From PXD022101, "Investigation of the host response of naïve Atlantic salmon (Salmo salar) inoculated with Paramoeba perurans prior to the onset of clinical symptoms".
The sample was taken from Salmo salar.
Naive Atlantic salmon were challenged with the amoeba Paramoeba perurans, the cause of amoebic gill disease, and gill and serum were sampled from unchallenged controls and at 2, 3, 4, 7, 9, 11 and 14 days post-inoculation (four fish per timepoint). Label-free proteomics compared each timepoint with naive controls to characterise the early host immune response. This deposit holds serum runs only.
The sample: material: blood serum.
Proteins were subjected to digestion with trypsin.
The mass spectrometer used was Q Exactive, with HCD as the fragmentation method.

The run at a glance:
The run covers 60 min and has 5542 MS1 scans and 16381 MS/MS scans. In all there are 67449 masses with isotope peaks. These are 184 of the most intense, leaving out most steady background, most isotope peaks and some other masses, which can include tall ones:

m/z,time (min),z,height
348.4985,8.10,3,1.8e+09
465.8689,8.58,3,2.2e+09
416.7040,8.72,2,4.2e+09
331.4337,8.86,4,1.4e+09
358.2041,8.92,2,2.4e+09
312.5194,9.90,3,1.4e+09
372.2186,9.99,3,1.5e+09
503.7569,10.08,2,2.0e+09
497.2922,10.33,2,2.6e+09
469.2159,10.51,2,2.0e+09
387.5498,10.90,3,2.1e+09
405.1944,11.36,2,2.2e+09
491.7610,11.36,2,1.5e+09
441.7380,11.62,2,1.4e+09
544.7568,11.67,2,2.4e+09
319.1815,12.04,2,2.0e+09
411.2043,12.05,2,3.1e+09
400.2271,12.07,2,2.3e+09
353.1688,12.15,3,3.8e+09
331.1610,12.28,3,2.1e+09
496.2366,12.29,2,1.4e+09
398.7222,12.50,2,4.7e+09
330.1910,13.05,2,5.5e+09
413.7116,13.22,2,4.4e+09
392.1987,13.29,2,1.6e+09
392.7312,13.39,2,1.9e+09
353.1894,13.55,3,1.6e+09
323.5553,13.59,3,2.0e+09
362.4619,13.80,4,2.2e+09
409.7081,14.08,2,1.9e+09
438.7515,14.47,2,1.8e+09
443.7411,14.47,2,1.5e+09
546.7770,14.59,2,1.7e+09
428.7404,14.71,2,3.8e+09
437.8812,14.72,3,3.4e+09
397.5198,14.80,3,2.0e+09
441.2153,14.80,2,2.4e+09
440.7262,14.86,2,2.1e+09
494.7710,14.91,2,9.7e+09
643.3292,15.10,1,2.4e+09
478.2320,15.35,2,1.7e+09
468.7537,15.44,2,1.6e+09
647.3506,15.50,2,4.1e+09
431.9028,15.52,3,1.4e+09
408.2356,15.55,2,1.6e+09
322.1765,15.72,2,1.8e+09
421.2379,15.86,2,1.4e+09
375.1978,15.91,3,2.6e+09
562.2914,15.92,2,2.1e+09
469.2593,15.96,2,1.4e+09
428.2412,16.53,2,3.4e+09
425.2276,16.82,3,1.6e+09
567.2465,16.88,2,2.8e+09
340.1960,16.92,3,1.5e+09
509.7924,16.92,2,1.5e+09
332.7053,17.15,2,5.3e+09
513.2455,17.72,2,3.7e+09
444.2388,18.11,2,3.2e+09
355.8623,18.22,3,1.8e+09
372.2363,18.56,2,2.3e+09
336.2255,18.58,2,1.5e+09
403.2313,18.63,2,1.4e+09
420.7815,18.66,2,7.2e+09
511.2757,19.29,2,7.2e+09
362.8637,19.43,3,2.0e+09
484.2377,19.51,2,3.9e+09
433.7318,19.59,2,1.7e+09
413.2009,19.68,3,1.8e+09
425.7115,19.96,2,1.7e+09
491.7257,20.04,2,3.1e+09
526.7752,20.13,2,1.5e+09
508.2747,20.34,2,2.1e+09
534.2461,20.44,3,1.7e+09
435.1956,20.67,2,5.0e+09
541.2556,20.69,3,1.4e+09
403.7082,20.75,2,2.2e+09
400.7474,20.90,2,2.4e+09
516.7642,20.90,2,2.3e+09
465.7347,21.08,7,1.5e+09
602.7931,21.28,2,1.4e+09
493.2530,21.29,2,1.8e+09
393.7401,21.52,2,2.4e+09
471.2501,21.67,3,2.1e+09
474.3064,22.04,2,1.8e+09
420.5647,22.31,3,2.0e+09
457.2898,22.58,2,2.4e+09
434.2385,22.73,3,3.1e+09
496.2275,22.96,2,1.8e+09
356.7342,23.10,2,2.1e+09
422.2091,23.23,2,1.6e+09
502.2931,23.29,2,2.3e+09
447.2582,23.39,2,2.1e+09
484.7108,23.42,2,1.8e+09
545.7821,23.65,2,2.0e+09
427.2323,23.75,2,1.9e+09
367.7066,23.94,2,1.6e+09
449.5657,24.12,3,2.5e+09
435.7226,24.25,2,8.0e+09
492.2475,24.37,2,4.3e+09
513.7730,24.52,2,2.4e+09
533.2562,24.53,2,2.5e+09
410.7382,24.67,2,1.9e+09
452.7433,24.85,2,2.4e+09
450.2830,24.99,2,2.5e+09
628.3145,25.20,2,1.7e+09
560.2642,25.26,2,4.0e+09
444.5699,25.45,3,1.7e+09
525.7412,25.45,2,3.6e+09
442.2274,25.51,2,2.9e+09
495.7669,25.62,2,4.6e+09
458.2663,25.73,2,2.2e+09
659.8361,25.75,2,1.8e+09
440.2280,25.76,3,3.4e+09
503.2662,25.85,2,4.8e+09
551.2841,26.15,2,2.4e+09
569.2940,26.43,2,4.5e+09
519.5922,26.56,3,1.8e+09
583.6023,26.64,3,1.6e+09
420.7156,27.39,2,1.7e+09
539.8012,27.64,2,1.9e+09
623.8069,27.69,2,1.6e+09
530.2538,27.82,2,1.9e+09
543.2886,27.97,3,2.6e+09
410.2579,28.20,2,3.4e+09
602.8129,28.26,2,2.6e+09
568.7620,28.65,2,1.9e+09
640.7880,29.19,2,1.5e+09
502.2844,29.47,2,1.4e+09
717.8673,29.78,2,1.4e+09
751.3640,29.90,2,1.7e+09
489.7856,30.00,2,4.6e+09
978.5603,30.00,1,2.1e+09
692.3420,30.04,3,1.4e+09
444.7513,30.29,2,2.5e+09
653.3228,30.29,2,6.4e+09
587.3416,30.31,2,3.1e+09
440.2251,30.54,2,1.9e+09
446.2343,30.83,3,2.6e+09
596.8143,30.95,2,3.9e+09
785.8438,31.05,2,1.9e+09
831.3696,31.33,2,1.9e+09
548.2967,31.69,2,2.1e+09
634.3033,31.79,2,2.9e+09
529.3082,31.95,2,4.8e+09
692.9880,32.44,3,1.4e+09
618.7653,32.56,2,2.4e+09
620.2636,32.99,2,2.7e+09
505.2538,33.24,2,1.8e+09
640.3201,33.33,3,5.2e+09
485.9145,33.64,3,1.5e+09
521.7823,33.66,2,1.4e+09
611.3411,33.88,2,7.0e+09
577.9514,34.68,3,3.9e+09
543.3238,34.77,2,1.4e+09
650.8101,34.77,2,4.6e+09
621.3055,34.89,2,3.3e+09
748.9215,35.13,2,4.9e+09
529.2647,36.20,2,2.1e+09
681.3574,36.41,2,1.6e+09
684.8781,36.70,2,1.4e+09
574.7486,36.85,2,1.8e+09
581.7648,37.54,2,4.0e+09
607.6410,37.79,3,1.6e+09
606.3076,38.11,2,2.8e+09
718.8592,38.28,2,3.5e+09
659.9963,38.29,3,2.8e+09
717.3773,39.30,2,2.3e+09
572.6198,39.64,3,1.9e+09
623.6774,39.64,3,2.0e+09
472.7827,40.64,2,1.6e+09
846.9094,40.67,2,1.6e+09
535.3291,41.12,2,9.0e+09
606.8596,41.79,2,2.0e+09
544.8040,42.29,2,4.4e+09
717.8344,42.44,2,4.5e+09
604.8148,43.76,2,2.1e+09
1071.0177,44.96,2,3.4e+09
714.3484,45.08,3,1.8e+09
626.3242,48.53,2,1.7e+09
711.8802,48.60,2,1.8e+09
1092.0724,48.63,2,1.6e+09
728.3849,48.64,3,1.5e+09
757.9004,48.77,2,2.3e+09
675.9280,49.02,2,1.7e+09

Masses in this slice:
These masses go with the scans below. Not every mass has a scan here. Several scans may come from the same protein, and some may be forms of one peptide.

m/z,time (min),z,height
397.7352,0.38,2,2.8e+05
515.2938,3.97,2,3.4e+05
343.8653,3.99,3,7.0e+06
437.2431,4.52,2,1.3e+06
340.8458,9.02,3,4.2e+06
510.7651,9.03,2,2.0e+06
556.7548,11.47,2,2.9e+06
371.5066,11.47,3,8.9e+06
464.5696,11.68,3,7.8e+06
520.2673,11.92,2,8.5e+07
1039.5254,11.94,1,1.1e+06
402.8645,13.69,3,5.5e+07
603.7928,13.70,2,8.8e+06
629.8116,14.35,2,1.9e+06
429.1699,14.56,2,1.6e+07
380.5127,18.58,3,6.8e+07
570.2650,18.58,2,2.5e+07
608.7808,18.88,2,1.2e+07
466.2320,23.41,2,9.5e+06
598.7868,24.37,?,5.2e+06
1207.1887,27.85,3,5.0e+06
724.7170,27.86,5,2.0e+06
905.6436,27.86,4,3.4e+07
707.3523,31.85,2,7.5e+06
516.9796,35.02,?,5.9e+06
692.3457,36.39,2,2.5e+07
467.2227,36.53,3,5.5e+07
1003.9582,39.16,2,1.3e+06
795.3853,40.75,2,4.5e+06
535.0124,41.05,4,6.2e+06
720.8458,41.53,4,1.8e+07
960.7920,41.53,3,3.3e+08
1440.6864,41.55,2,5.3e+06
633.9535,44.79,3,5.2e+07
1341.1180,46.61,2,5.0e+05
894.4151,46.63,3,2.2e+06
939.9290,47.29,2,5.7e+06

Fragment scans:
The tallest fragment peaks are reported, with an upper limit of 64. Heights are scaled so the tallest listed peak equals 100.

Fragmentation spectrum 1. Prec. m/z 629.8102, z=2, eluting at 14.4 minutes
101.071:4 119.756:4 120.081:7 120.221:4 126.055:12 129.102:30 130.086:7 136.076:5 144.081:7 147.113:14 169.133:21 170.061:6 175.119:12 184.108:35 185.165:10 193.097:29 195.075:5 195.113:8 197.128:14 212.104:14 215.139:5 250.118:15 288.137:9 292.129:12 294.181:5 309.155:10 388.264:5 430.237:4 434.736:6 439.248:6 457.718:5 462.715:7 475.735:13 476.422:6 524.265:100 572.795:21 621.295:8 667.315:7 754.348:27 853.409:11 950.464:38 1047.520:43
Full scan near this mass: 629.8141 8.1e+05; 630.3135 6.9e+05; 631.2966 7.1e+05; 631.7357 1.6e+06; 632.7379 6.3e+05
Peak assignments: immonium Q (101.071) | immonium Y (136.076) | int PV-CO (169.133) | y1 (175.119) | a2 (184.108) | b2-NH3 (195.075) | int PP (195.113) | int PV (197.128) | b2 (212.104) | b3-NH3 (292.129) | int PPV (294.181) | b3 (309.155) | y9++ (475.735) | y10++ (524.265) | y11++ (572.795) | precursor-NH3++ (621.295) | y6 (667.315) | y7 (754.348) | y8 (853.409) | y9 (950.464) | y10 (1047.520)
Sequence: NPPPVSGGSQYR (99%)
Source protein: Fibrinogen beta chain (LOC106578170, A0A1S3NAJ7)

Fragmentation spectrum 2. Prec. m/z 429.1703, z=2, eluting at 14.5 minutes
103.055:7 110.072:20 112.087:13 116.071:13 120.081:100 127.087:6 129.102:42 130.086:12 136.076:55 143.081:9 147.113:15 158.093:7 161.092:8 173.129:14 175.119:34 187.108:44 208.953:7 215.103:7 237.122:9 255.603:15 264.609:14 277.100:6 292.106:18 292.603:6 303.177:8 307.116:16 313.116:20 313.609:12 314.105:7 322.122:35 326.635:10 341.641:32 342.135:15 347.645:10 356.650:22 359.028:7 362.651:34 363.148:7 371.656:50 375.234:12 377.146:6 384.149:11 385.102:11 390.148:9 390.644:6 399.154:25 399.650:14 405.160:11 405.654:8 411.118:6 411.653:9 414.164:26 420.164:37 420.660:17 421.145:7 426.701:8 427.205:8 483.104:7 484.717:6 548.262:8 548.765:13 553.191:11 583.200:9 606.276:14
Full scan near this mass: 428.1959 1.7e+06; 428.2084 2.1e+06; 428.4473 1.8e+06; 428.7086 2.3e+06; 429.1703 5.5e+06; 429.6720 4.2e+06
Peak assignments: immonium R-NH3 (112.087) | y1-NH3 (158.093) | y1 (175.119) | a2 (187.108) | b2 (215.103) | y4-NH3++ (237.122) | y5-H2O++ (313.116) | y5-NH3++ (313.609) | y5++ (322.122) | y6-H2O++ (362.651) | y6++ (371.656) | y3 (375.234) | precursor-H2O++ (420.164) | precursor-NH3++ (420.660) | b4 (483.104)
Sequence: DVDDLSR plus a calcium ion in place of two protons (+37.947 Da), site not determined (90%)
Source protein: Fibrinogen beta chain (LOC106578170, A0A1S3NAJ7)

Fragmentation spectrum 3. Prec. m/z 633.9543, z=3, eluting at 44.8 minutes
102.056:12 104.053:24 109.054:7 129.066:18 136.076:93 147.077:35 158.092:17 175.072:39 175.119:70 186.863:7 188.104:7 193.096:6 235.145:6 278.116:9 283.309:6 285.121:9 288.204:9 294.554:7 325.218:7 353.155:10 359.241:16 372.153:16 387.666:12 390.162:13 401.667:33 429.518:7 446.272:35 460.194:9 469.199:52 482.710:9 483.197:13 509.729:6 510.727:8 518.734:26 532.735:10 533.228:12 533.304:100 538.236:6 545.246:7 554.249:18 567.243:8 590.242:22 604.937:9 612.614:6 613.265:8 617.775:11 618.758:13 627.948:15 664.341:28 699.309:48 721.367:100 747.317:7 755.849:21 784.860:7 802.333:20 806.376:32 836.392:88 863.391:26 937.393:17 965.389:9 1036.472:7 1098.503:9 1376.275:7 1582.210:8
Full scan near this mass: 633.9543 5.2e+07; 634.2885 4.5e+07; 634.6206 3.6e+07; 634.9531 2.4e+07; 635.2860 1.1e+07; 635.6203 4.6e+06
Peak assignments: -
Sequence: none found

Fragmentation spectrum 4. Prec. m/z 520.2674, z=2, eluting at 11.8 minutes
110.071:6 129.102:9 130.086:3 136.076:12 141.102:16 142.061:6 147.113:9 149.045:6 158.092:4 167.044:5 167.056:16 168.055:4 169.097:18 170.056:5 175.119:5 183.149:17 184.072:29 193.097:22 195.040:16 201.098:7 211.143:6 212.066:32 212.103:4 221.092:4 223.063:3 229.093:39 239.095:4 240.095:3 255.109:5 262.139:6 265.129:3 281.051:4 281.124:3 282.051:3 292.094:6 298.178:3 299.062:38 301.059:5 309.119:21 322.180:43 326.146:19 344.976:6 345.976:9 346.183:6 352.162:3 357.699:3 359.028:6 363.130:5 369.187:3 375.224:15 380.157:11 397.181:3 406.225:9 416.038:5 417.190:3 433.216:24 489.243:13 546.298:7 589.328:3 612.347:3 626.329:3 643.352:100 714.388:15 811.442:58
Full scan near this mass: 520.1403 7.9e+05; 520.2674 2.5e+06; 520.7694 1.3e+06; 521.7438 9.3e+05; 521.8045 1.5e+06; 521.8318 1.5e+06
Peak assignments: int PA-CO (141.102) | y1-NH3 (158.092) | int PA (169.097) | y1 (175.119) | int PI-CO (183.149) | a2 (201.098) | int PI (211.143) | b2-NH3 (212.066) | int NP (212.103) | b2 (229.093) | int PIS (298.178) | b3-NH3 (309.119) | y7++ (322.180) | b3 (326.146) | y4 (346.183) | y8++ (357.699) | a4 (369.187) | b4-NH3 (380.157) | b4 (397.181) | y9++ (406.225) | y5 (433.216) | y6 (546.298) | y7-NH3 (626.329) | y7 (643.352) | y8 (714.388) | y9 (811.442)
Sequence: NNPAPISGGGR (99%)
Source protein: a variant or close relative of Fibrinogen beta chain (LOC106578170, A0A1S3NAJ7)

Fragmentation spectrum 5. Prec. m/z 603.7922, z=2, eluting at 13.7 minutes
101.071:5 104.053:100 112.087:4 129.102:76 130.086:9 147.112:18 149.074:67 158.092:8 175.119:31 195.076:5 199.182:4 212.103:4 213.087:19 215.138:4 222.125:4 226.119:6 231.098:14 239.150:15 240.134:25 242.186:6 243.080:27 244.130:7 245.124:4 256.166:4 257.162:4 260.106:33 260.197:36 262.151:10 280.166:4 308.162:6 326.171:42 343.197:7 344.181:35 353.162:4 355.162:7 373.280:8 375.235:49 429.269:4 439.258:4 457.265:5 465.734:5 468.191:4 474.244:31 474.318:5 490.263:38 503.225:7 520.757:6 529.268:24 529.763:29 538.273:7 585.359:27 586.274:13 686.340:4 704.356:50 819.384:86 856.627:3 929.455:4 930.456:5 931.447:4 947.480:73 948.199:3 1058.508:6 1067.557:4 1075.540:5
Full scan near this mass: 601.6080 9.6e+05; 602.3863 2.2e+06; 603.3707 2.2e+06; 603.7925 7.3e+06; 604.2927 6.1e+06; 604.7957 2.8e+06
Peak assignments: immonium Q (101.071) | immonium M (104.053) | immonium R-NH3 (112.087) | y1-NH3 (158.092) | y1 (175.119) | b2-NH3 (243.080) | int KD (244.130) | y2-NH3 (245.124) | int QK (257.162) | b2 (260.106) | y2 (262.151) | int KDV (343.197) | y3 (375.235) | y8-NH3++ (465.734) | y8++ (474.244) | y4 (490.263) | b4 (503.225) | y9-H2O++ (529.268) | y9-NH3++ (529.763) | y9++ (538.273) | y6-H2O (686.340) | y6 (704.356) | y7 (819.384) | y8-NH3 (930.456) | y8 (947.480) | y9-NH3 (1058.508) | y9 (1075.540)
Sequence: MQKDVDDLSR (99%)
Source protein: Fibrinogen beta chain (LOC106578170, A0A1S3NAJ7)

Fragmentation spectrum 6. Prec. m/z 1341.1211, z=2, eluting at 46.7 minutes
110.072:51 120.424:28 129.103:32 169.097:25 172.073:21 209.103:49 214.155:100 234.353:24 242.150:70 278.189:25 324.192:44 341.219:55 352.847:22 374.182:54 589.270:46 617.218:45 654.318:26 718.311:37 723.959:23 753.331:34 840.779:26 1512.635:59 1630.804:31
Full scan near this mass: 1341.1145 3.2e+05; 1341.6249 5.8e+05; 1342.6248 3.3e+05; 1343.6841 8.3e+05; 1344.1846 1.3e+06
Peak assignments: immonium H (110.072) | int NG (172.073) | int HA (209.103) | a2 (214.155) | b2 (242.150) | b3-NH3 (324.192) | b3 (341.219) | y3 (374.182) | y5 (589.270) | y6 (718.311) | y13 (1512.635)
Sequence: QLVSNENGDLVSQYTDSLESQHAF (90%)
Source protein: Fibrinogen beta chain (LOC106578170, A0A1S3NAJ7)

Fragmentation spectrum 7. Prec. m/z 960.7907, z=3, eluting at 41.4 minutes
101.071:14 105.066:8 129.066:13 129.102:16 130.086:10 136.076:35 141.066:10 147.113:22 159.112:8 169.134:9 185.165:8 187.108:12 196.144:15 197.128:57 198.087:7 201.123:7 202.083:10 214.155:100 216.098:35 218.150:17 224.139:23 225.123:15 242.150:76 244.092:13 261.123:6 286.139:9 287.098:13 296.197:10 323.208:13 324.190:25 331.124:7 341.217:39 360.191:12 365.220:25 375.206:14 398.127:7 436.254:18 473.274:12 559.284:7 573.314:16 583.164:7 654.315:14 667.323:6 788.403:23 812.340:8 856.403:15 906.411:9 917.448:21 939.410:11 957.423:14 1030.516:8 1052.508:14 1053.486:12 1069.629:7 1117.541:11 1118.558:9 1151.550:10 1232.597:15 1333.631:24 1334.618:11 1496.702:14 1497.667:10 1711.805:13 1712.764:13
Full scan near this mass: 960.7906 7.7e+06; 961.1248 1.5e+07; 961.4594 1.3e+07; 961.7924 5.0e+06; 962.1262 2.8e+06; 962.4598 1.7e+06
Against scan 6, the neutral mass is about 199.12 Da heavier. Recurring here: scan 6's b2 and b3. Shifted by that mass: scan 6's y3 to 573.314 (y5 here), y5 to 788.403 (y7 here), y6 to 917.448 (y8 here).
Peak assignments: a1 (101.071) | y1-H2O (129.102) | y1-NH3 (130.086) | immonium Y (136.076) | y1 (147.113) | int VS-CO (159.112) | int VS (187.108) | int SQ-H2O (198.087) | y2-NH3 (201.123) | int SN (202.083) | a2 (214.155) | int SQ (216.098) | y2 (218.150) | b2-H2O (224.139) | b2-NH3 (225.123) | b2 (242.150) | int NE (244.092) | int GDL (286.139) | int NGD (287.098) | b3-H2O (323.208) | b3-NH3 (324.190) | int SNE (331.124) | b3 (341.217) | y3 (365.220) | y4 (436.254) | y10++ (559.284) | y5 (573.314) | b6-NH3 (654.315) | y12++ (667.323) | y7 (788.403) | y15++ (856.403) | y8 (917.448) | b9-H2O (939.410) | b9 (957.423) | y9 (1030.516) | b10-H2O (1052.508) | b10-NH3 (1053.486) | y11 (1232.597) | y12 (1333.631) | y13 (1496.702) | y15 (1711.805)
Sequence: QLVSNENGDLVSQYTDSLESQHAFAK (99%)
Source protein: Fibrinogen beta chain (LOC106578170, A0A1S3NAJ7)

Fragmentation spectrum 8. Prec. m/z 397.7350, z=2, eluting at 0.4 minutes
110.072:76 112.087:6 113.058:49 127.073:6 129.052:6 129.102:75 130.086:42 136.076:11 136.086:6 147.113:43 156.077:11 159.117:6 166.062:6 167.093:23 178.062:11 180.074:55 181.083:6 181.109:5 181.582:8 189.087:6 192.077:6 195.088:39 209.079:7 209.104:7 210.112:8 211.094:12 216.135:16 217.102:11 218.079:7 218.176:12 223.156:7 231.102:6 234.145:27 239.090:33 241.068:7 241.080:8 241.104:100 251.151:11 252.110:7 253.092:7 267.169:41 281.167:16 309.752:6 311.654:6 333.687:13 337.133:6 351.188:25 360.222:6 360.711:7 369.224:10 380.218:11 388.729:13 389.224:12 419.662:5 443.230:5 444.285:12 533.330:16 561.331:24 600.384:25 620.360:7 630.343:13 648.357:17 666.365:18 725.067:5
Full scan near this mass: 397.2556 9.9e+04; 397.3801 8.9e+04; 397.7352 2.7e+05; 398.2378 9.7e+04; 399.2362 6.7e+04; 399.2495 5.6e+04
Peak assignments: immonium H (110.072) | immonium R-NH3 (112.087) | y1-H2O (129.102) | y1-NH3 (130.086) | y1 (147.113) | a2 (167.093) | b2 (195.088) | y2-H2O (216.135) | y2 (234.145) | b5++ (281.167) | b3 (351.188) | y6-H2O++ (360.222) | y6-NH3++ (360.711) | y6++ (369.224) | precursor-H2O++ (388.729) | precursor-NH3++ (389.224) | y4 (444.285) | a5 (533.330) | b5 (561.331) | y5 (600.384) | a6 (620.360) | b6-H2O (630.343) | b6 (648.357)
Sequence: GHRPLSK (95%)
Source protein: a variant or close relative of Fibrinogen beta chain (LOC106578170, A0A1S3NAJ7)

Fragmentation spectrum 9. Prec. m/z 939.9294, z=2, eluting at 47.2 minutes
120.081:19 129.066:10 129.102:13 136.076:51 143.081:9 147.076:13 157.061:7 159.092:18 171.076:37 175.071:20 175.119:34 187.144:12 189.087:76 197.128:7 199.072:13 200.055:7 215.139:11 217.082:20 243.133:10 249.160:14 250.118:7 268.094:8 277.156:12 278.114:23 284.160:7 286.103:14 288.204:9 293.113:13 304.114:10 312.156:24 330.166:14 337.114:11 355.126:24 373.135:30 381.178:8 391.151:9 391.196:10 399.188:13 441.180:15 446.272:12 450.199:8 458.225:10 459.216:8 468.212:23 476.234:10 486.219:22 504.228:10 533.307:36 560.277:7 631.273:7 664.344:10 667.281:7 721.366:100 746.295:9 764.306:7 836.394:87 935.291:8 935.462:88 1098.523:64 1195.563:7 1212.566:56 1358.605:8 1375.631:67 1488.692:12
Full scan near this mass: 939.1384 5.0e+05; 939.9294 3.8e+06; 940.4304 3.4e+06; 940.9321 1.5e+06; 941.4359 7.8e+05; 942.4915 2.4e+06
Peak assignments: immonium Y (136.076) | a2 (147.076) | b2-H2O (157.061) | b2 (175.071) | y1 (175.119) | int TI-CO (187.144) | int N(+0.98)T-CO (189.087) | int TI-H2O (197.128) | int N(+0.98)T-H2O (199.072) | int TI (215.139) | int N(+0.98)T (217.082) | int IY-CO (249.160) | int YN-CO (250.118) | int IY (277.156) | int YN (278.114) | int SN(+0.98)T-H2O (286.103) | y2 (288.204) | int SN(+0.98)T (304.114) | int N(+0.98)TI-H2O (312.156) | int N(+0.98)TI (330.166) | b4-H2O (373.135) | int IYN (391.196) | int YNY (441.180) | y4 (446.272) | a5 (476.234) | b5-H2O (486.219) | b5 (504.228) | y5 (533.307) | y6 (664.344) | y7 (721.366) | b7-NH3 (764.306) | y8 (836.394) | y9 (935.462) | y10 (1098.523) | y11 (1212.566) | y12-NH3 (1358.605) | y12 (1375.631)
Sequence: SSN(+0.98)TIYNYVDGMSSALR (98%)
Source protein: Fibrinogen beta chain (LOC106578170, A0A1S3NAJ7)

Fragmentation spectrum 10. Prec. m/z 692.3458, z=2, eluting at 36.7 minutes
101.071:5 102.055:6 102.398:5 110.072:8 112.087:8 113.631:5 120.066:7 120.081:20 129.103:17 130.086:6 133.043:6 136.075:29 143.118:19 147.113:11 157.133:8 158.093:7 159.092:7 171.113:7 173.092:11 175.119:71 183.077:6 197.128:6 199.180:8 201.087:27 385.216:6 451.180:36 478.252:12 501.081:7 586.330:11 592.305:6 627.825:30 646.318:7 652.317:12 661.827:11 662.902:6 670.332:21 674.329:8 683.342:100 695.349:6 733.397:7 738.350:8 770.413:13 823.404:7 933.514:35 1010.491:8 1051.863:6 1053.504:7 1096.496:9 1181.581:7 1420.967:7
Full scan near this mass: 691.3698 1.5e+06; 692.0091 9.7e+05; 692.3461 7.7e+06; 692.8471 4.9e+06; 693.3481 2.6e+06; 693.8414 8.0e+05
Peak assignments: a1 (102.055) | immonium R-NH3 (112.087) | immonium F (120.081) | y1-NH3 (158.093) | a2 (173.092) | y1 (175.119) | b2-H2O (183.077) | b2 (201.087) | y3-NH3 (385.216) | b4 (451.180) | y5 (586.330) | y10++ (592.305) | y11++ (627.825) | precursor-H2O++ (683.342) | y6 (733.397) | y8 (933.514) | y9-NH3 (1053.504) | b10 (1096.496)
Sequence: EAIDTVFPSNIR + a sodium ion in place of a proton (+21.982 Da) (site open) (90%)
Source protein: Fibrinogen beta chain (LOC106578170, A0A1S3NAJ7)

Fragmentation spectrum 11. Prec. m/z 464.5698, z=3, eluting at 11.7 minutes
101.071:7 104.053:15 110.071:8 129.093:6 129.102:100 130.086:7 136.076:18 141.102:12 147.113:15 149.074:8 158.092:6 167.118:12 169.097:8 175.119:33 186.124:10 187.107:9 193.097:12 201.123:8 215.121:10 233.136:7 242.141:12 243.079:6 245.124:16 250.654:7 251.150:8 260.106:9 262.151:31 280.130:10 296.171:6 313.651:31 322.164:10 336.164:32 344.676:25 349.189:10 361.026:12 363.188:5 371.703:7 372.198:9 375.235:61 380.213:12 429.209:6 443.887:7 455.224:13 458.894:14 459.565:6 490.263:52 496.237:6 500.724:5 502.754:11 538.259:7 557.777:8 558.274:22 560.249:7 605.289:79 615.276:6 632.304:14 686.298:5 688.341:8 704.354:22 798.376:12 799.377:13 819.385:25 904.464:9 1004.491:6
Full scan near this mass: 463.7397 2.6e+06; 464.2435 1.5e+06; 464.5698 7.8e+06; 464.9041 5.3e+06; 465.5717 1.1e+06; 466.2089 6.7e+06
Relative to scan 5, this peptide measures about 185.12 Da heavier. Recurring here: scan 5's y1, y2, y3, y4, y6 and y7. Shifted by that mass: that scan's b4 to 688.341 (b5 here).
Peak assignments: immonium Q (101.071) | immonium M (104.053) | y1-NH3 (158.092) | y1 (175.119) | int LS (201.123) | y2-NH3 (245.124) | int MQ (260.106) | y2 (262.151) | b5-NH3++ (336.164) | b5++ (344.676) | y3 (375.235) | int QK(+57.02)D (429.209) | precursor-NH3+++ (458.894) | y4 (490.263) | b8-NH3++ (500.724) | y8++ (502.754) | y9-H2O++ (557.777) | y9-NH3++ (558.274) | int MQK(+57.02)D (560.249) | y5 (605.289) | y10++ (632.304) | b5 (688.341) | y6 (704.354) | y7 (819.385)
Sequence: KMQK(+57.02)DVDDLSR (75%)
Source protein: Fibrinogen beta chain (LOC106578170, A0A1S3NAJ7), if the peptide is right

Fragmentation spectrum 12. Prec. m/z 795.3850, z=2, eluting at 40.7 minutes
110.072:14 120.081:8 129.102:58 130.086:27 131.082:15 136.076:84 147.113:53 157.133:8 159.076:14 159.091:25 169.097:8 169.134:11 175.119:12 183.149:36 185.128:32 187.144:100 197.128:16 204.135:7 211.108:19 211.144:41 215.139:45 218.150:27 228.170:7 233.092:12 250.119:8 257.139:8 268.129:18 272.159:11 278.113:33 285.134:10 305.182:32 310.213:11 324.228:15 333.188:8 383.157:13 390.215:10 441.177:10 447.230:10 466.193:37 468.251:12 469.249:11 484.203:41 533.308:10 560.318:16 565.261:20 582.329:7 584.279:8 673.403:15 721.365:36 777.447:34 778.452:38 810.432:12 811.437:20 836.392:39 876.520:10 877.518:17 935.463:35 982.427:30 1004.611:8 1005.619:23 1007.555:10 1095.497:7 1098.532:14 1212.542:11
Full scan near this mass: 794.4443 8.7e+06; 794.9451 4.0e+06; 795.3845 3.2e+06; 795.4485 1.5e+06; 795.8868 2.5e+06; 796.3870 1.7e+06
Against scan 9, this peptide measures about 289.09 Da lighter. The peaks in common include that scan's y1, y5, y7, y8, y9 and y10. Moved by the same mass: scan 9's b5 to 215.139 (b2 here).
Peak assignments: immonium Y (136.076) | y1 (175.119) | a2 (187.144) | b2-H2O (197.128) | b2 (215.139) | int SAL (272.159) | int YNY (441.177) | y5 (533.308) | y7 (721.365) | y8 (836.392) | y9 (935.463) | y10 (1098.532)
Sequence: TIYNYVDGMSSALR (99%)
Source protein: Fibrinogen beta chain (LOC106578170, A0A1S3NAJ7)

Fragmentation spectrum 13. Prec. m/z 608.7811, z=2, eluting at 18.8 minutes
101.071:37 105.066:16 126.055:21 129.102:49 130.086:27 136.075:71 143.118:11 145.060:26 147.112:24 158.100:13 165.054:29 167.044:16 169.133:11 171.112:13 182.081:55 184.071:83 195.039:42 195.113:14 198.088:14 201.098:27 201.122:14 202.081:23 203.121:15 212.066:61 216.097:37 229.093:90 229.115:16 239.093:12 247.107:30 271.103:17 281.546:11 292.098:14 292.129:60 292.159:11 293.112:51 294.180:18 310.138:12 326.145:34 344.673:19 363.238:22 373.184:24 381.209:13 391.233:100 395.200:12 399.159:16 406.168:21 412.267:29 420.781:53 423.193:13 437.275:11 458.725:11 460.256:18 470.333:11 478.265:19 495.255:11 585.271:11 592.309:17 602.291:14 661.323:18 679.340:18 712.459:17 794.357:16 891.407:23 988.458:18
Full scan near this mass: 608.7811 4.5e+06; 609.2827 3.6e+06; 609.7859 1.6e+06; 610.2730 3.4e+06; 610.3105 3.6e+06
Peak assignments: immonium Q (101.071) | immonium Y (136.075) | y1 (182.081) | int SGG-H2O (184.071) | a2 (201.098) | int SGG (202.081) | b2-NH3 (212.066) | b2 (229.093) | y2-H2O (292.129) | y2-NH3 (293.112) | int PPV (294.180) | y2 (310.138) | b3 (326.145) | int PPVS (381.209) | int PPPV (391.233) | a4 (395.200) | b4-NH3 (406.168) | b4 (423.193) | int PPPVS (478.265) | int PPVSGG (495.255) | b6-NH3 (602.291) | y8 (794.357) | y9 (891.407) | y10 (988.458)
Sequence: NNPPPVSGGSQY (75%)
Source protein: Fibrinogen beta chain (LOC106578170, A0A1S3NAJ7), if the peptide is right

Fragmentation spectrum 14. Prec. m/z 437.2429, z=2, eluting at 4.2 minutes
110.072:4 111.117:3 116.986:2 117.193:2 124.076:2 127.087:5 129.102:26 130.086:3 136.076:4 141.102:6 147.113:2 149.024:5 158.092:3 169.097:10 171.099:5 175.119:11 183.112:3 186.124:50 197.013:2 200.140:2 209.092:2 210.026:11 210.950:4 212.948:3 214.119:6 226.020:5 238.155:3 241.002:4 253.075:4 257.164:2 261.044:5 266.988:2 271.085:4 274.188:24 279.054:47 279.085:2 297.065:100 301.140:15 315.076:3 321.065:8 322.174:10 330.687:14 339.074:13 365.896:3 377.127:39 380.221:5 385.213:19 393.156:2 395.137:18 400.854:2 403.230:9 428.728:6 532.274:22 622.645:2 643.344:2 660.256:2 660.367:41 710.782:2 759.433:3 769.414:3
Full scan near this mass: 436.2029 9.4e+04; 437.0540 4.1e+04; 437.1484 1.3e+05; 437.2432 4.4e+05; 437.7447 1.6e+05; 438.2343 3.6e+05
Peak assignments: y1-NH3 (158.092) | y1 (175.119) | a2 (186.124) | b2 (214.119) | y2-NH3 (257.164) | y2 (274.188) | y5-NH3++ (322.174) | y5++ (330.687) | y6++ (380.221) | y3 (403.230) | precursor-NH3++ (428.728) | y4 (532.274) | y5-NH3 (643.344) | y5 (660.367) | y6 (759.433)
Sequence: NVKEEVR (99%)
Source protein: a variant or close relative of Fibrinogen beta chain (LOC106578170, A0A1S3NAJ7)

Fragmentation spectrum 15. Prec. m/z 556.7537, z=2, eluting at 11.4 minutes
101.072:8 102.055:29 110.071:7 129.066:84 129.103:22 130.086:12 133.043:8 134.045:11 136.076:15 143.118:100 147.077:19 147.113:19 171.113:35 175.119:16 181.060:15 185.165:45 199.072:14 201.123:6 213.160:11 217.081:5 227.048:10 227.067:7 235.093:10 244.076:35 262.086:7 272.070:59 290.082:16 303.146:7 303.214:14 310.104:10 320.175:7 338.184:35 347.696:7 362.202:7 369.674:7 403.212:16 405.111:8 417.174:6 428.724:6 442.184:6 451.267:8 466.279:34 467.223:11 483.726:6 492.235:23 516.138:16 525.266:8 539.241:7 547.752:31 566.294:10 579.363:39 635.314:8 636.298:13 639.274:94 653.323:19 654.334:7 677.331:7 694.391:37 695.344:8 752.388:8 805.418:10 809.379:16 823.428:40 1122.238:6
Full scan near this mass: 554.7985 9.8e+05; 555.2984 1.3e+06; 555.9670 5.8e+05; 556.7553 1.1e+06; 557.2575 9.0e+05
Peak assignments: a1 (102.055) | y1-H2O (129.103) | y1-NH3 (130.086) | immonium C(cam) (133.043) | immonium Y (136.076) | y1 (147.113) | a2 (262.086) | b2-H2O (272.070) | b2 (290.082) | y2 (303.214) | y5++ (347.696) | y6-H2O++ (403.212) | int C(+57.02)ED (405.111) | y3 (466.279) | y7-NH3++ (483.726) | y7++ (492.235) | b4-H2O (516.138) | precursor-H2O++ (547.752) | y4 (579.363) | y5 (694.391) | y6-H2O (805.418) | y6 (823.428)
Sequence: EC(+57.02)EDIYRK (99%)
Source protein: a variant or close relative of Fibrinogen beta chain (LOC106578170, A0A1S3NAJ7)

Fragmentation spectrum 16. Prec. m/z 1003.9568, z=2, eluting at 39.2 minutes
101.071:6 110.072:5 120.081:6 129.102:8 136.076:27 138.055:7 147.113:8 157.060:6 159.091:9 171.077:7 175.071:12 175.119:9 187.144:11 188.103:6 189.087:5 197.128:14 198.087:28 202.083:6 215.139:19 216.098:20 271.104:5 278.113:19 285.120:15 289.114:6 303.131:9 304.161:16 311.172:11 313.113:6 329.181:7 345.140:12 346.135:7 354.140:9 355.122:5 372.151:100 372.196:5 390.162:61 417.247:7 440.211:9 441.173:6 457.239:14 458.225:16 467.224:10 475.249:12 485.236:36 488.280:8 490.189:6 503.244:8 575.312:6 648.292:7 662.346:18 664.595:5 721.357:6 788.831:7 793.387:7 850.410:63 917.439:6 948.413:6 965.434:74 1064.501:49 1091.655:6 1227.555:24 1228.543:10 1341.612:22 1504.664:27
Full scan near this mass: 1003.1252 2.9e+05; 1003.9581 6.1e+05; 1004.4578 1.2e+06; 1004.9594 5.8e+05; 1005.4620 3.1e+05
Peak assignments: immonium Y (136.076) | b2-H2O (157.060) | b2 (175.071) | int TI-CO (187.144) | int NT-CO (188.103) | int TI-H2O (197.128) | int NT-H2O (198.087) | int SN (202.083) | int TI (215.139) | int NT (216.098) | b3-H2O (271.104) | int YN (278.113) | int SNT-H2O (285.120) | b3 (289.114) | int SNT (303.131) | y2 (304.161) | int NTI-H2O (311.172) | int NTI (329.181) | b4-H2O (372.151) | b4 (390.162) | y3 (417.247) | int YNY (441.173) | a5 (475.249) | b5-H2O (485.236) | y4 (488.280) | b5 (503.244) | y5 (575.312) | b6-H2O (648.292) | y6 (662.346) | y7 (793.387) | y8 (850.410) | y9-NH3 (948.413) | y9 (965.434) | y10 (1064.501) | y11 (1227.555) | y12 (1341.612) | y13 (1504.664)
Sequence: SSNTIYNYVDGMSSALRE (99%)
Source protein: Fibrinogen beta chain (LOC106578170, A0A1S3NAJ7)

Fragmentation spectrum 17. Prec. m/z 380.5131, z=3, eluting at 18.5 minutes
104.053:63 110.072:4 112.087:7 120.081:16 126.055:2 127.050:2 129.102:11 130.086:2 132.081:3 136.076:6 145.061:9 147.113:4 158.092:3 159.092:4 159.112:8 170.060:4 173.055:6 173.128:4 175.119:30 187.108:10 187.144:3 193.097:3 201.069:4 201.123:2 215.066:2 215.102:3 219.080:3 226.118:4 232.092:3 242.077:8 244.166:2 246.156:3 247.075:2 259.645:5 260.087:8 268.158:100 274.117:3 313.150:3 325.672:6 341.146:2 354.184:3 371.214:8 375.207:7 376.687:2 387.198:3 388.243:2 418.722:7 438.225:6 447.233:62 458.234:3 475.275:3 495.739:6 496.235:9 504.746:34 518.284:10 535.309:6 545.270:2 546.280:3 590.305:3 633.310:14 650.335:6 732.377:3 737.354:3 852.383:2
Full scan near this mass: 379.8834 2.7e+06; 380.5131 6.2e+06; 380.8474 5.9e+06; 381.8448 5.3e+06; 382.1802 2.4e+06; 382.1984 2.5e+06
Peak assignments: immonium M (104.053) | immonium R-NH3 (112.087) | immonium F (120.081) | int GS-H2O (127.050) | int GS (145.061) | y1-NH3 (158.092) | int SV-CO (159.112) | int DG (173.055) | y1 (175.119) | int SV (187.108) | int VD (215.102) | a2 (219.080) | int DGS-H2O (242.077) | b2 (247.075) | y4-NH3++ (259.645) | int DGS (260.087) | y4++ (268.158) | y5++ (325.672) | y3-NH3 (371.214) | y6++ (375.207) | y3 (388.243) | y7++ (418.722) | y8-H2O++ (438.225) | y8++ (447.233) | y9-H2O++ (495.739) | y9-NH3++ (496.235) | y9++ (504.746) | y4-NH3 (518.284) | y4 (535.309) | y5-NH3 (633.310) | y5 (650.335) | y6-NH3 (732.377)
Sequence: MDGSVDFGRR (99%)
Source protein: a variant or close relative of Fibrinogen beta chain (LOC106578170, A0A1S3NAJ7)

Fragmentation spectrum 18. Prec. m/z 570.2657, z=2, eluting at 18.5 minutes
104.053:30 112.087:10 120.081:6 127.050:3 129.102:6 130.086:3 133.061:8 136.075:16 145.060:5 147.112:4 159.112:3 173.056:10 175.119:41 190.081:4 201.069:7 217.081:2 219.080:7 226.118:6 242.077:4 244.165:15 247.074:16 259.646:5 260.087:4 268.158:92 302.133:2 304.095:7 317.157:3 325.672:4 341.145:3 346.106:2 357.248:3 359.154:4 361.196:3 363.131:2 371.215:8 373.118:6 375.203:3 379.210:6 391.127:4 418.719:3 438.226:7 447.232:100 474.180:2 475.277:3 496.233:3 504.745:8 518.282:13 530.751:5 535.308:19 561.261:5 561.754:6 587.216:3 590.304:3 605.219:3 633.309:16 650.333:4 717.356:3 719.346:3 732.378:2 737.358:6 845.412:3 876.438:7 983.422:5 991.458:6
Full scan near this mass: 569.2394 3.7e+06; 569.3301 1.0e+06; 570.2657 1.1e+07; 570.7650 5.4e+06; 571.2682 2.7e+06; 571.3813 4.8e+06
Same neutral mass as scan 17, in a different charge state and at about the same time. The peaks in common include scan 17's y1, y4, y5, y5++, y6++, y7++, y8++ and y9++.
Peak assignments: immonium M (104.053) | immonium R-NH3 (112.087) | immonium F (120.081) | int GS-H2O (127.050) | int GS (145.060) | int DG (173.056) | y1 (175.119) | a2 (219.080) | int DGS-H2O (242.077) | b2 (247.074) | int DGS (260.087) | int SVD (302.133) | b3 (304.095) | y5-NH3++ (317.157) | y5++ (325.672) | int DGSV (359.154) | int FGR (361.196) | a4 (363.131) | y3-NH3 (371.215) | b4-H2O (373.118) | y6++ (375.203) | b4 (391.127) | y7++ (418.719) | y8-H2O++ (438.226) | y8++ (447.232) | y9-NH3++ (496.233) | y9++ (504.745) | y4-NH3 (518.282) | y4 (535.308) | precursor-H2O++ (561.261) | precursor-NH3++ (561.754) | b6-H2O (587.216) | b6 (605.219) | y5-NH3 (633.309) | y5 (650.333) | y6-NH3 (732.378) | y8-NH3 (876.438) | y9-NH3 (991.458)
Sequence: MDGSVDFGRR (99%)
Source protein: a variant or close relative of Fibrinogen beta chain (LOC106578170, A0A1S3NAJ7)

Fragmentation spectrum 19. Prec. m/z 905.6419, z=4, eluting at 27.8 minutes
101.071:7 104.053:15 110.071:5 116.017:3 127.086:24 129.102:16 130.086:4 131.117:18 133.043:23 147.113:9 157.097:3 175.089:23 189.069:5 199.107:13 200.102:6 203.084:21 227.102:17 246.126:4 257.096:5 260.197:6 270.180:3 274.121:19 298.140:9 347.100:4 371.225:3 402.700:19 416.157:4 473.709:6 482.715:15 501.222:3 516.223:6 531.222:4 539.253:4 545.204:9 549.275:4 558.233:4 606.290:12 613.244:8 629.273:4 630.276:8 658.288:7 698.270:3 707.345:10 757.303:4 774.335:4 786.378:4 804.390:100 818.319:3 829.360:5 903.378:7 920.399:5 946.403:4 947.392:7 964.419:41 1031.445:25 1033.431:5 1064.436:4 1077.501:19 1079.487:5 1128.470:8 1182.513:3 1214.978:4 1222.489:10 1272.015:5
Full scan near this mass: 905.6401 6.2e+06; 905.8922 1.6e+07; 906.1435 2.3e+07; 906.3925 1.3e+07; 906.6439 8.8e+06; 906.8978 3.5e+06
Peak assignments: immonium Q (101.071) | immonium M (104.053) | immonium H (110.071) | y1-H2O (129.102) | y1-NH3 (130.086) | immonium C(cam) (133.043) | y1 (147.113) | int GV (157.097) | a2 (175.089) | int MG (189.069) | int PT (199.107) | int AQ (200.102) | b2 (203.084) | int PE (227.102) | a3 (246.126) | y2 (260.197) | int GVL (270.180) | b3 (274.121) | int PEA (298.140) | int GC(+57.02)E (347.100) | y3-H2O (371.225) | y7++ (402.700) | int C(+57.02)PTG (416.157) | y8-H2O++ (473.709) | y8++ (482.715) | b9++ (516.223) | b5 (531.222) | y9++ (539.253) | int PTGC(+57.02)E (545.204) | y4 (549.275) | y5 (606.290) | b11++ (629.273) | int PTGC(+57.02)EL (658.288) | y6 (707.345) | b7 (774.335) | y7-H2O (786.378) | y7 (804.390) | b8 (903.378) | y8-H2O (946.403) | y8-NH3 (947.392) | y8 (964.419) | b9 (1031.445) | b20++ (1064.436) | y9 (1077.501) | b21++ (1128.470) | b23++ (1222.489) | b24++ (1272.015)
Sequence: AMAQEKDEQPEAGGC(+57.02)THASEQMGVLC(+57.02)PTGC(+57.02)ELK (99%)
Source protein: Fibrinogen beta chain (LOC106578170, A0A1S3NAJ7)

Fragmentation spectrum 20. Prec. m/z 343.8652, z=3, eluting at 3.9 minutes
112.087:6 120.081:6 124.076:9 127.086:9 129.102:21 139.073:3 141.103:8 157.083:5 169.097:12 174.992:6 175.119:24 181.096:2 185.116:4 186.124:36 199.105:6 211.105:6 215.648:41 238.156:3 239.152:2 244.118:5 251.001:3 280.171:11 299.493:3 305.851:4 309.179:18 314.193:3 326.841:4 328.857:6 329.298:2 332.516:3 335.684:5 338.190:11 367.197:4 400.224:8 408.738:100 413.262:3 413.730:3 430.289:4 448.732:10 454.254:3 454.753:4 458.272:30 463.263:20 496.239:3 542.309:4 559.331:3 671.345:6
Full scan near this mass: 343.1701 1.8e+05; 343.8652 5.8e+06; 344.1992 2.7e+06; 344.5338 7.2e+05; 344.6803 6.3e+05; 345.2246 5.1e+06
Against scan 14, this peptide measures about 156.10 Da heavier. Recurring here: that scan's y1. Moved by the same mass, divided by the ion's charge: scan 14's y2 to 430.289 (y3 here), y3 to 559.331 (y4 here), y5++ to 408.738 (y6++ here), y6++ to 458.272 (y7++ here).
Peak assignments: immonium R-NH3 (112.087) | y1 (175.119) | a2 (186.124) | y3++ (215.648) | y4++ (280.171) | y7+++ (305.851) | y2-NH3 (314.193) | y5-H2O++ (335.684) | precursor-NH3+++ (338.190) | y6-NH3++ (400.224) | y6++ (408.738) | y3-NH3 (413.262) | y3 (430.289) | y7++ (458.272) | y4-NH3 (542.309) | y4 (559.331) | y5-NH3 (671.345)
Sequence: NVKEEVRR (99%)
Source protein: a variant or close relative of Fibrinogen beta chain (LOC106578170, A0A1S3NAJ7)

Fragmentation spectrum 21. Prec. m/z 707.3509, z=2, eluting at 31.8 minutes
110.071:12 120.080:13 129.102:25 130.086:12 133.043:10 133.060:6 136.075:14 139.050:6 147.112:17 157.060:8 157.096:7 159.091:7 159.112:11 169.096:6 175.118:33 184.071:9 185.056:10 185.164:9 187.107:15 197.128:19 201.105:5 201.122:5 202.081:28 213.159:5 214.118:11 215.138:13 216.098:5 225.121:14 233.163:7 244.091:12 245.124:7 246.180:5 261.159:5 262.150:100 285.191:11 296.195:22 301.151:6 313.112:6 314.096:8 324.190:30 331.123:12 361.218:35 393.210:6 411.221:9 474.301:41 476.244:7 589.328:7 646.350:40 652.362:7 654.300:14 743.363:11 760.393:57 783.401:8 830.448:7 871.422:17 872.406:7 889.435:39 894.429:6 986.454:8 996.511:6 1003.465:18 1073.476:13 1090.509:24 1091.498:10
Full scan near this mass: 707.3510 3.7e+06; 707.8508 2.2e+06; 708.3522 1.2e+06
Peak assignments: int VS-CO (159.112) | int VS-H2O (169.096) | y1 (175.118) | int SN-H2O (184.071) | int LV-CO (185.164) | int VS (187.107) | a2 (197.128) | int SN (202.081) | int LV (213.159) | int NE-CO (216.098) | b2 (225.121) | int NE (244.091) | y2-NH3 (245.124) | y2 (262.150) | a3 (296.195) | int VSN (301.151) | int SNE-H2O (313.112) | b3 (324.190) | int SNE (331.123) | y3 (361.218) | b4-H2O (393.210) | b4 (411.221) | y4 (474.301) | y5 (589.328) | y6 (646.350) | b6 (654.300) | y7-NH3 (743.363) | y7 (760.393) | y8-H2O (871.422) | y8-NH3 (872.406) | y8 (889.435) | y9-NH3 (986.454) | y9 (1003.465) | y10-NH3 (1073.476) | y10 (1090.509)
Sequence: (-17.03)-QLVSNENGDLVSR (99%)
Source protein: a variant or close relative of Fibrinogen beta chain (LOC106578170, A0A1S3NAJ7)

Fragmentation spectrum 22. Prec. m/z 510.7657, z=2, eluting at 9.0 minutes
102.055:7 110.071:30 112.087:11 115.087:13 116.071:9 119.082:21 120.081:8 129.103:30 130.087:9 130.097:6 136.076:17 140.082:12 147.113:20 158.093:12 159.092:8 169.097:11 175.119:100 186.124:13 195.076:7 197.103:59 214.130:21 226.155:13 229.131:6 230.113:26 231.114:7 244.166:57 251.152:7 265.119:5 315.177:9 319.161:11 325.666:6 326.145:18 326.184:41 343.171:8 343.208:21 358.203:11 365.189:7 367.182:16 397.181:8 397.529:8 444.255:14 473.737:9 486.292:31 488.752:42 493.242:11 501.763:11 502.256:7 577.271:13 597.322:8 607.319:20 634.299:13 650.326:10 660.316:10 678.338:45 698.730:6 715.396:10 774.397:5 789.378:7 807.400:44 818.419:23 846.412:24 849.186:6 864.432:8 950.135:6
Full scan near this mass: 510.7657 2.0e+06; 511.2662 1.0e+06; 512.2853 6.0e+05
Peak assignments: immonium E (102.055) | immonium R-NH3 (112.087) | immonium Y (136.076) | y1-NH3 (158.093) | int PA (169.097) | y1 (175.119) | b2-NH3 (197.103) | b2 (214.130) | y2-NH3 (229.131) | int YT (265.119) | a3 (315.177) | b3-NH3 (326.145) | y3-NH3 (326.184) | b3 (343.171) | y3 (343.208) | b4-NH3 (397.181) | y4 (444.255) | y8-NH3++ (473.737) | precursor-H2O++ (501.763) | precursor-NH3++ (502.256) | b5 (577.271) | y5 (607.319) | b6-H2O (660.316) | y7 (807.400) | a8 (818.419) | b8 (846.412)
Sequence: GREAYTPAR (99%)
Source protein: a variant or close relative of Fibrinogen beta chain (LOC106578170, A0A1S3NAJ7)

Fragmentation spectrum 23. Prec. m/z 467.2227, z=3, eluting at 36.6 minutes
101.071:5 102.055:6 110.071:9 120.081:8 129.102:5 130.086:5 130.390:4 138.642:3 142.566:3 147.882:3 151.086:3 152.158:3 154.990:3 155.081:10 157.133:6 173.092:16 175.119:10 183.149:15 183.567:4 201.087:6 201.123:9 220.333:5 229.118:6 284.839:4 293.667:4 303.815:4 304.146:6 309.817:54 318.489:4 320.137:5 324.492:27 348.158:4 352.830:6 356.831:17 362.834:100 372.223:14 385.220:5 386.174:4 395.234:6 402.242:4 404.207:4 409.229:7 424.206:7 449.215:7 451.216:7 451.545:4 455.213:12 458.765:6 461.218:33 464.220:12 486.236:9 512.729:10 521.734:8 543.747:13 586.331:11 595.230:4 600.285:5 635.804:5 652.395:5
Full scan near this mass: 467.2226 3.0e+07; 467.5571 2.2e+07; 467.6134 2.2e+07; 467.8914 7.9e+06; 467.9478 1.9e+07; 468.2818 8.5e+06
Peak assignments: -
Sequence: unidentified

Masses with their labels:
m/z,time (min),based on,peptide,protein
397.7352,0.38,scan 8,GHRPLSK,a variant or close relative of Fibrinogen beta chain (A0A1S3NAJ7)
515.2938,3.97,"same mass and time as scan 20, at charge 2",NVKEEVRR,a variant or close relative of Fibrinogen beta chain (A0A1S3NAJ7)
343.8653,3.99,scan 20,NVKEEVRR,a variant or close relative of Fibrinogen beta chain (A0A1S3NAJ7)
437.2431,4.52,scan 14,NVKEEVR,a variant or close relative of Fibrinogen beta chain (A0A1S3NAJ7)
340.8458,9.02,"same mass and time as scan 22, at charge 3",GREAYTPAR,a variant or close relative of Fibrinogen beta chain (A0A1S3NAJ7)
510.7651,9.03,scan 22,GREAYTPAR,a variant or close relative of Fibrinogen beta chain (A0A1S3NAJ7)
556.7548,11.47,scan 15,EC(+57.02)EDIYRK,a variant or close relative of Fibrinogen beta chain (A0A1S3NAJ7)
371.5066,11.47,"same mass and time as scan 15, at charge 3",EC(+57.02)EDIYRK,a variant or close relative of Fibrinogen beta chain (A0A1S3NAJ7)
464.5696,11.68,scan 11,KMQK(+57.02)DVDDLSR (uncertain),"Fibrinogen beta chain (A0A1S3NAJ7), if the peptide is right"
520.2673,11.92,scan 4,NNPAPISGGGR,a variant or close relative of Fibrinogen beta chain (A0A1S3NAJ7)
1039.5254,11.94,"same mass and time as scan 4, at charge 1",NNPAPISGGGR,a variant or close relative of Fibrinogen beta chain (A0A1S3NAJ7)
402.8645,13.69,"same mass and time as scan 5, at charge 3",MQKDVDDLSR,Fibrinogen beta chain (A0A1S3NAJ7)
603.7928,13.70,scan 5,MQKDVDDLSR,Fibrinogen beta chain (A0A1S3NAJ7)
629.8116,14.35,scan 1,NPPPVSGGSQYR,Fibrinogen beta chain (A0A1S3NAJ7)
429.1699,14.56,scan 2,DVDDLSR with a calcium ion in place of two protons (+37.947 Da); the site is not settled,Fibrinogen beta chain (A0A1S3NAJ7)
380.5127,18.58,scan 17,MDGSVDFGRR,a variant or close relative of Fibrinogen beta chain (A0A1S3NAJ7)
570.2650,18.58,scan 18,MDGSVDFGRR,a variant or close relative of Fibrinogen beta chain (A0A1S3NAJ7)
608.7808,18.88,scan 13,NNPPPVSGGSQY (uncertain),"Fibrinogen beta chain (A0A1S3NAJ7), if the peptide is right"
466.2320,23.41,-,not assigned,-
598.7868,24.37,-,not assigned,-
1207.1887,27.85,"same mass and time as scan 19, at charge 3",AMAQEKDEQPEAGGC(+57.02)THASEQMGVLC(+57.02)PTGC(+57.02)ELK,Fibrinogen beta chain (A0A1S3NAJ7)
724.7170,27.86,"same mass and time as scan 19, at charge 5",AMAQEKDEQPEAGGC(+57.02)THASEQMGVLC(+57.02)PTGC(+57.02)ELK,Fibrinogen beta chain (A0A1S3NAJ7)
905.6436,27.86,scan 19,AMAQEKDEQPEAGGC(+57.02)THASEQMGVLC(+57.02)PTGC(+57.02)ELK,Fibrinogen beta chain (A0A1S3NAJ7)
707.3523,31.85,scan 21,(-17.03)-QLVSNENGDLVSR,a variant or close relative of Fibrinogen beta chain (A0A1S3NAJ7)
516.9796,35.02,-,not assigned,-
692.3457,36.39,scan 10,"EAIDTVFPSNIR and a sodium ion in place of a proton (+21.982 Da), position not fixed by the fragments",Fibrinogen beta chain (A0A1S3NAJ7)
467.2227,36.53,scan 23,not assigned,-
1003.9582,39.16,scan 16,SSNTIYNYVDGMSSALRE,Fibrinogen beta chain (A0A1S3NAJ7)
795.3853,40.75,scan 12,TIYNYVDGMSSALR,Fibrinogen beta chain (A0A1S3NAJ7)
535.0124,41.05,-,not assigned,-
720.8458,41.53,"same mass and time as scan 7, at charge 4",QLVSNENGDLVSQYTDSLESQHAFAK,Fibrinogen beta chain (A0A1S3NAJ7)
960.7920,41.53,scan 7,QLVSNENGDLVSQYTDSLESQHAFAK,Fibrinogen beta chain (A0A1S3NAJ7)
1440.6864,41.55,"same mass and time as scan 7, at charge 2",QLVSNENGDLVSQYTDSLESQHAFAK,Fibrinogen beta chain (A0A1S3NAJ7)
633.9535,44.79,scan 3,not assigned,-
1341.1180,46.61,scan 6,QLVSNENGDLVSQYTDSLESQHAF,Fibrinogen beta chain (A0A1S3NAJ7)
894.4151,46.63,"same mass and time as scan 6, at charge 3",QLVSNENGDLVSQYTDSLESQHAF,Fibrinogen beta chain (A0A1S3NAJ7)
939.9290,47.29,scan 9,SSN(+0.98)TIYNYVDGMSSALR,Fibrinogen beta chain (A0A1S3NAJ7)

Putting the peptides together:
- Scans 1, 2, 4, 5, 6, 7, 8, 9, 10, 12, 14, 15, 16, 17, 18, 19, 20, 21 and 22: 18 peptides of Fibrinogen beta chain (LOC106578170, A0A1S3NAJ7) or of its close relatives. Scans 11 and 13 may belong here too.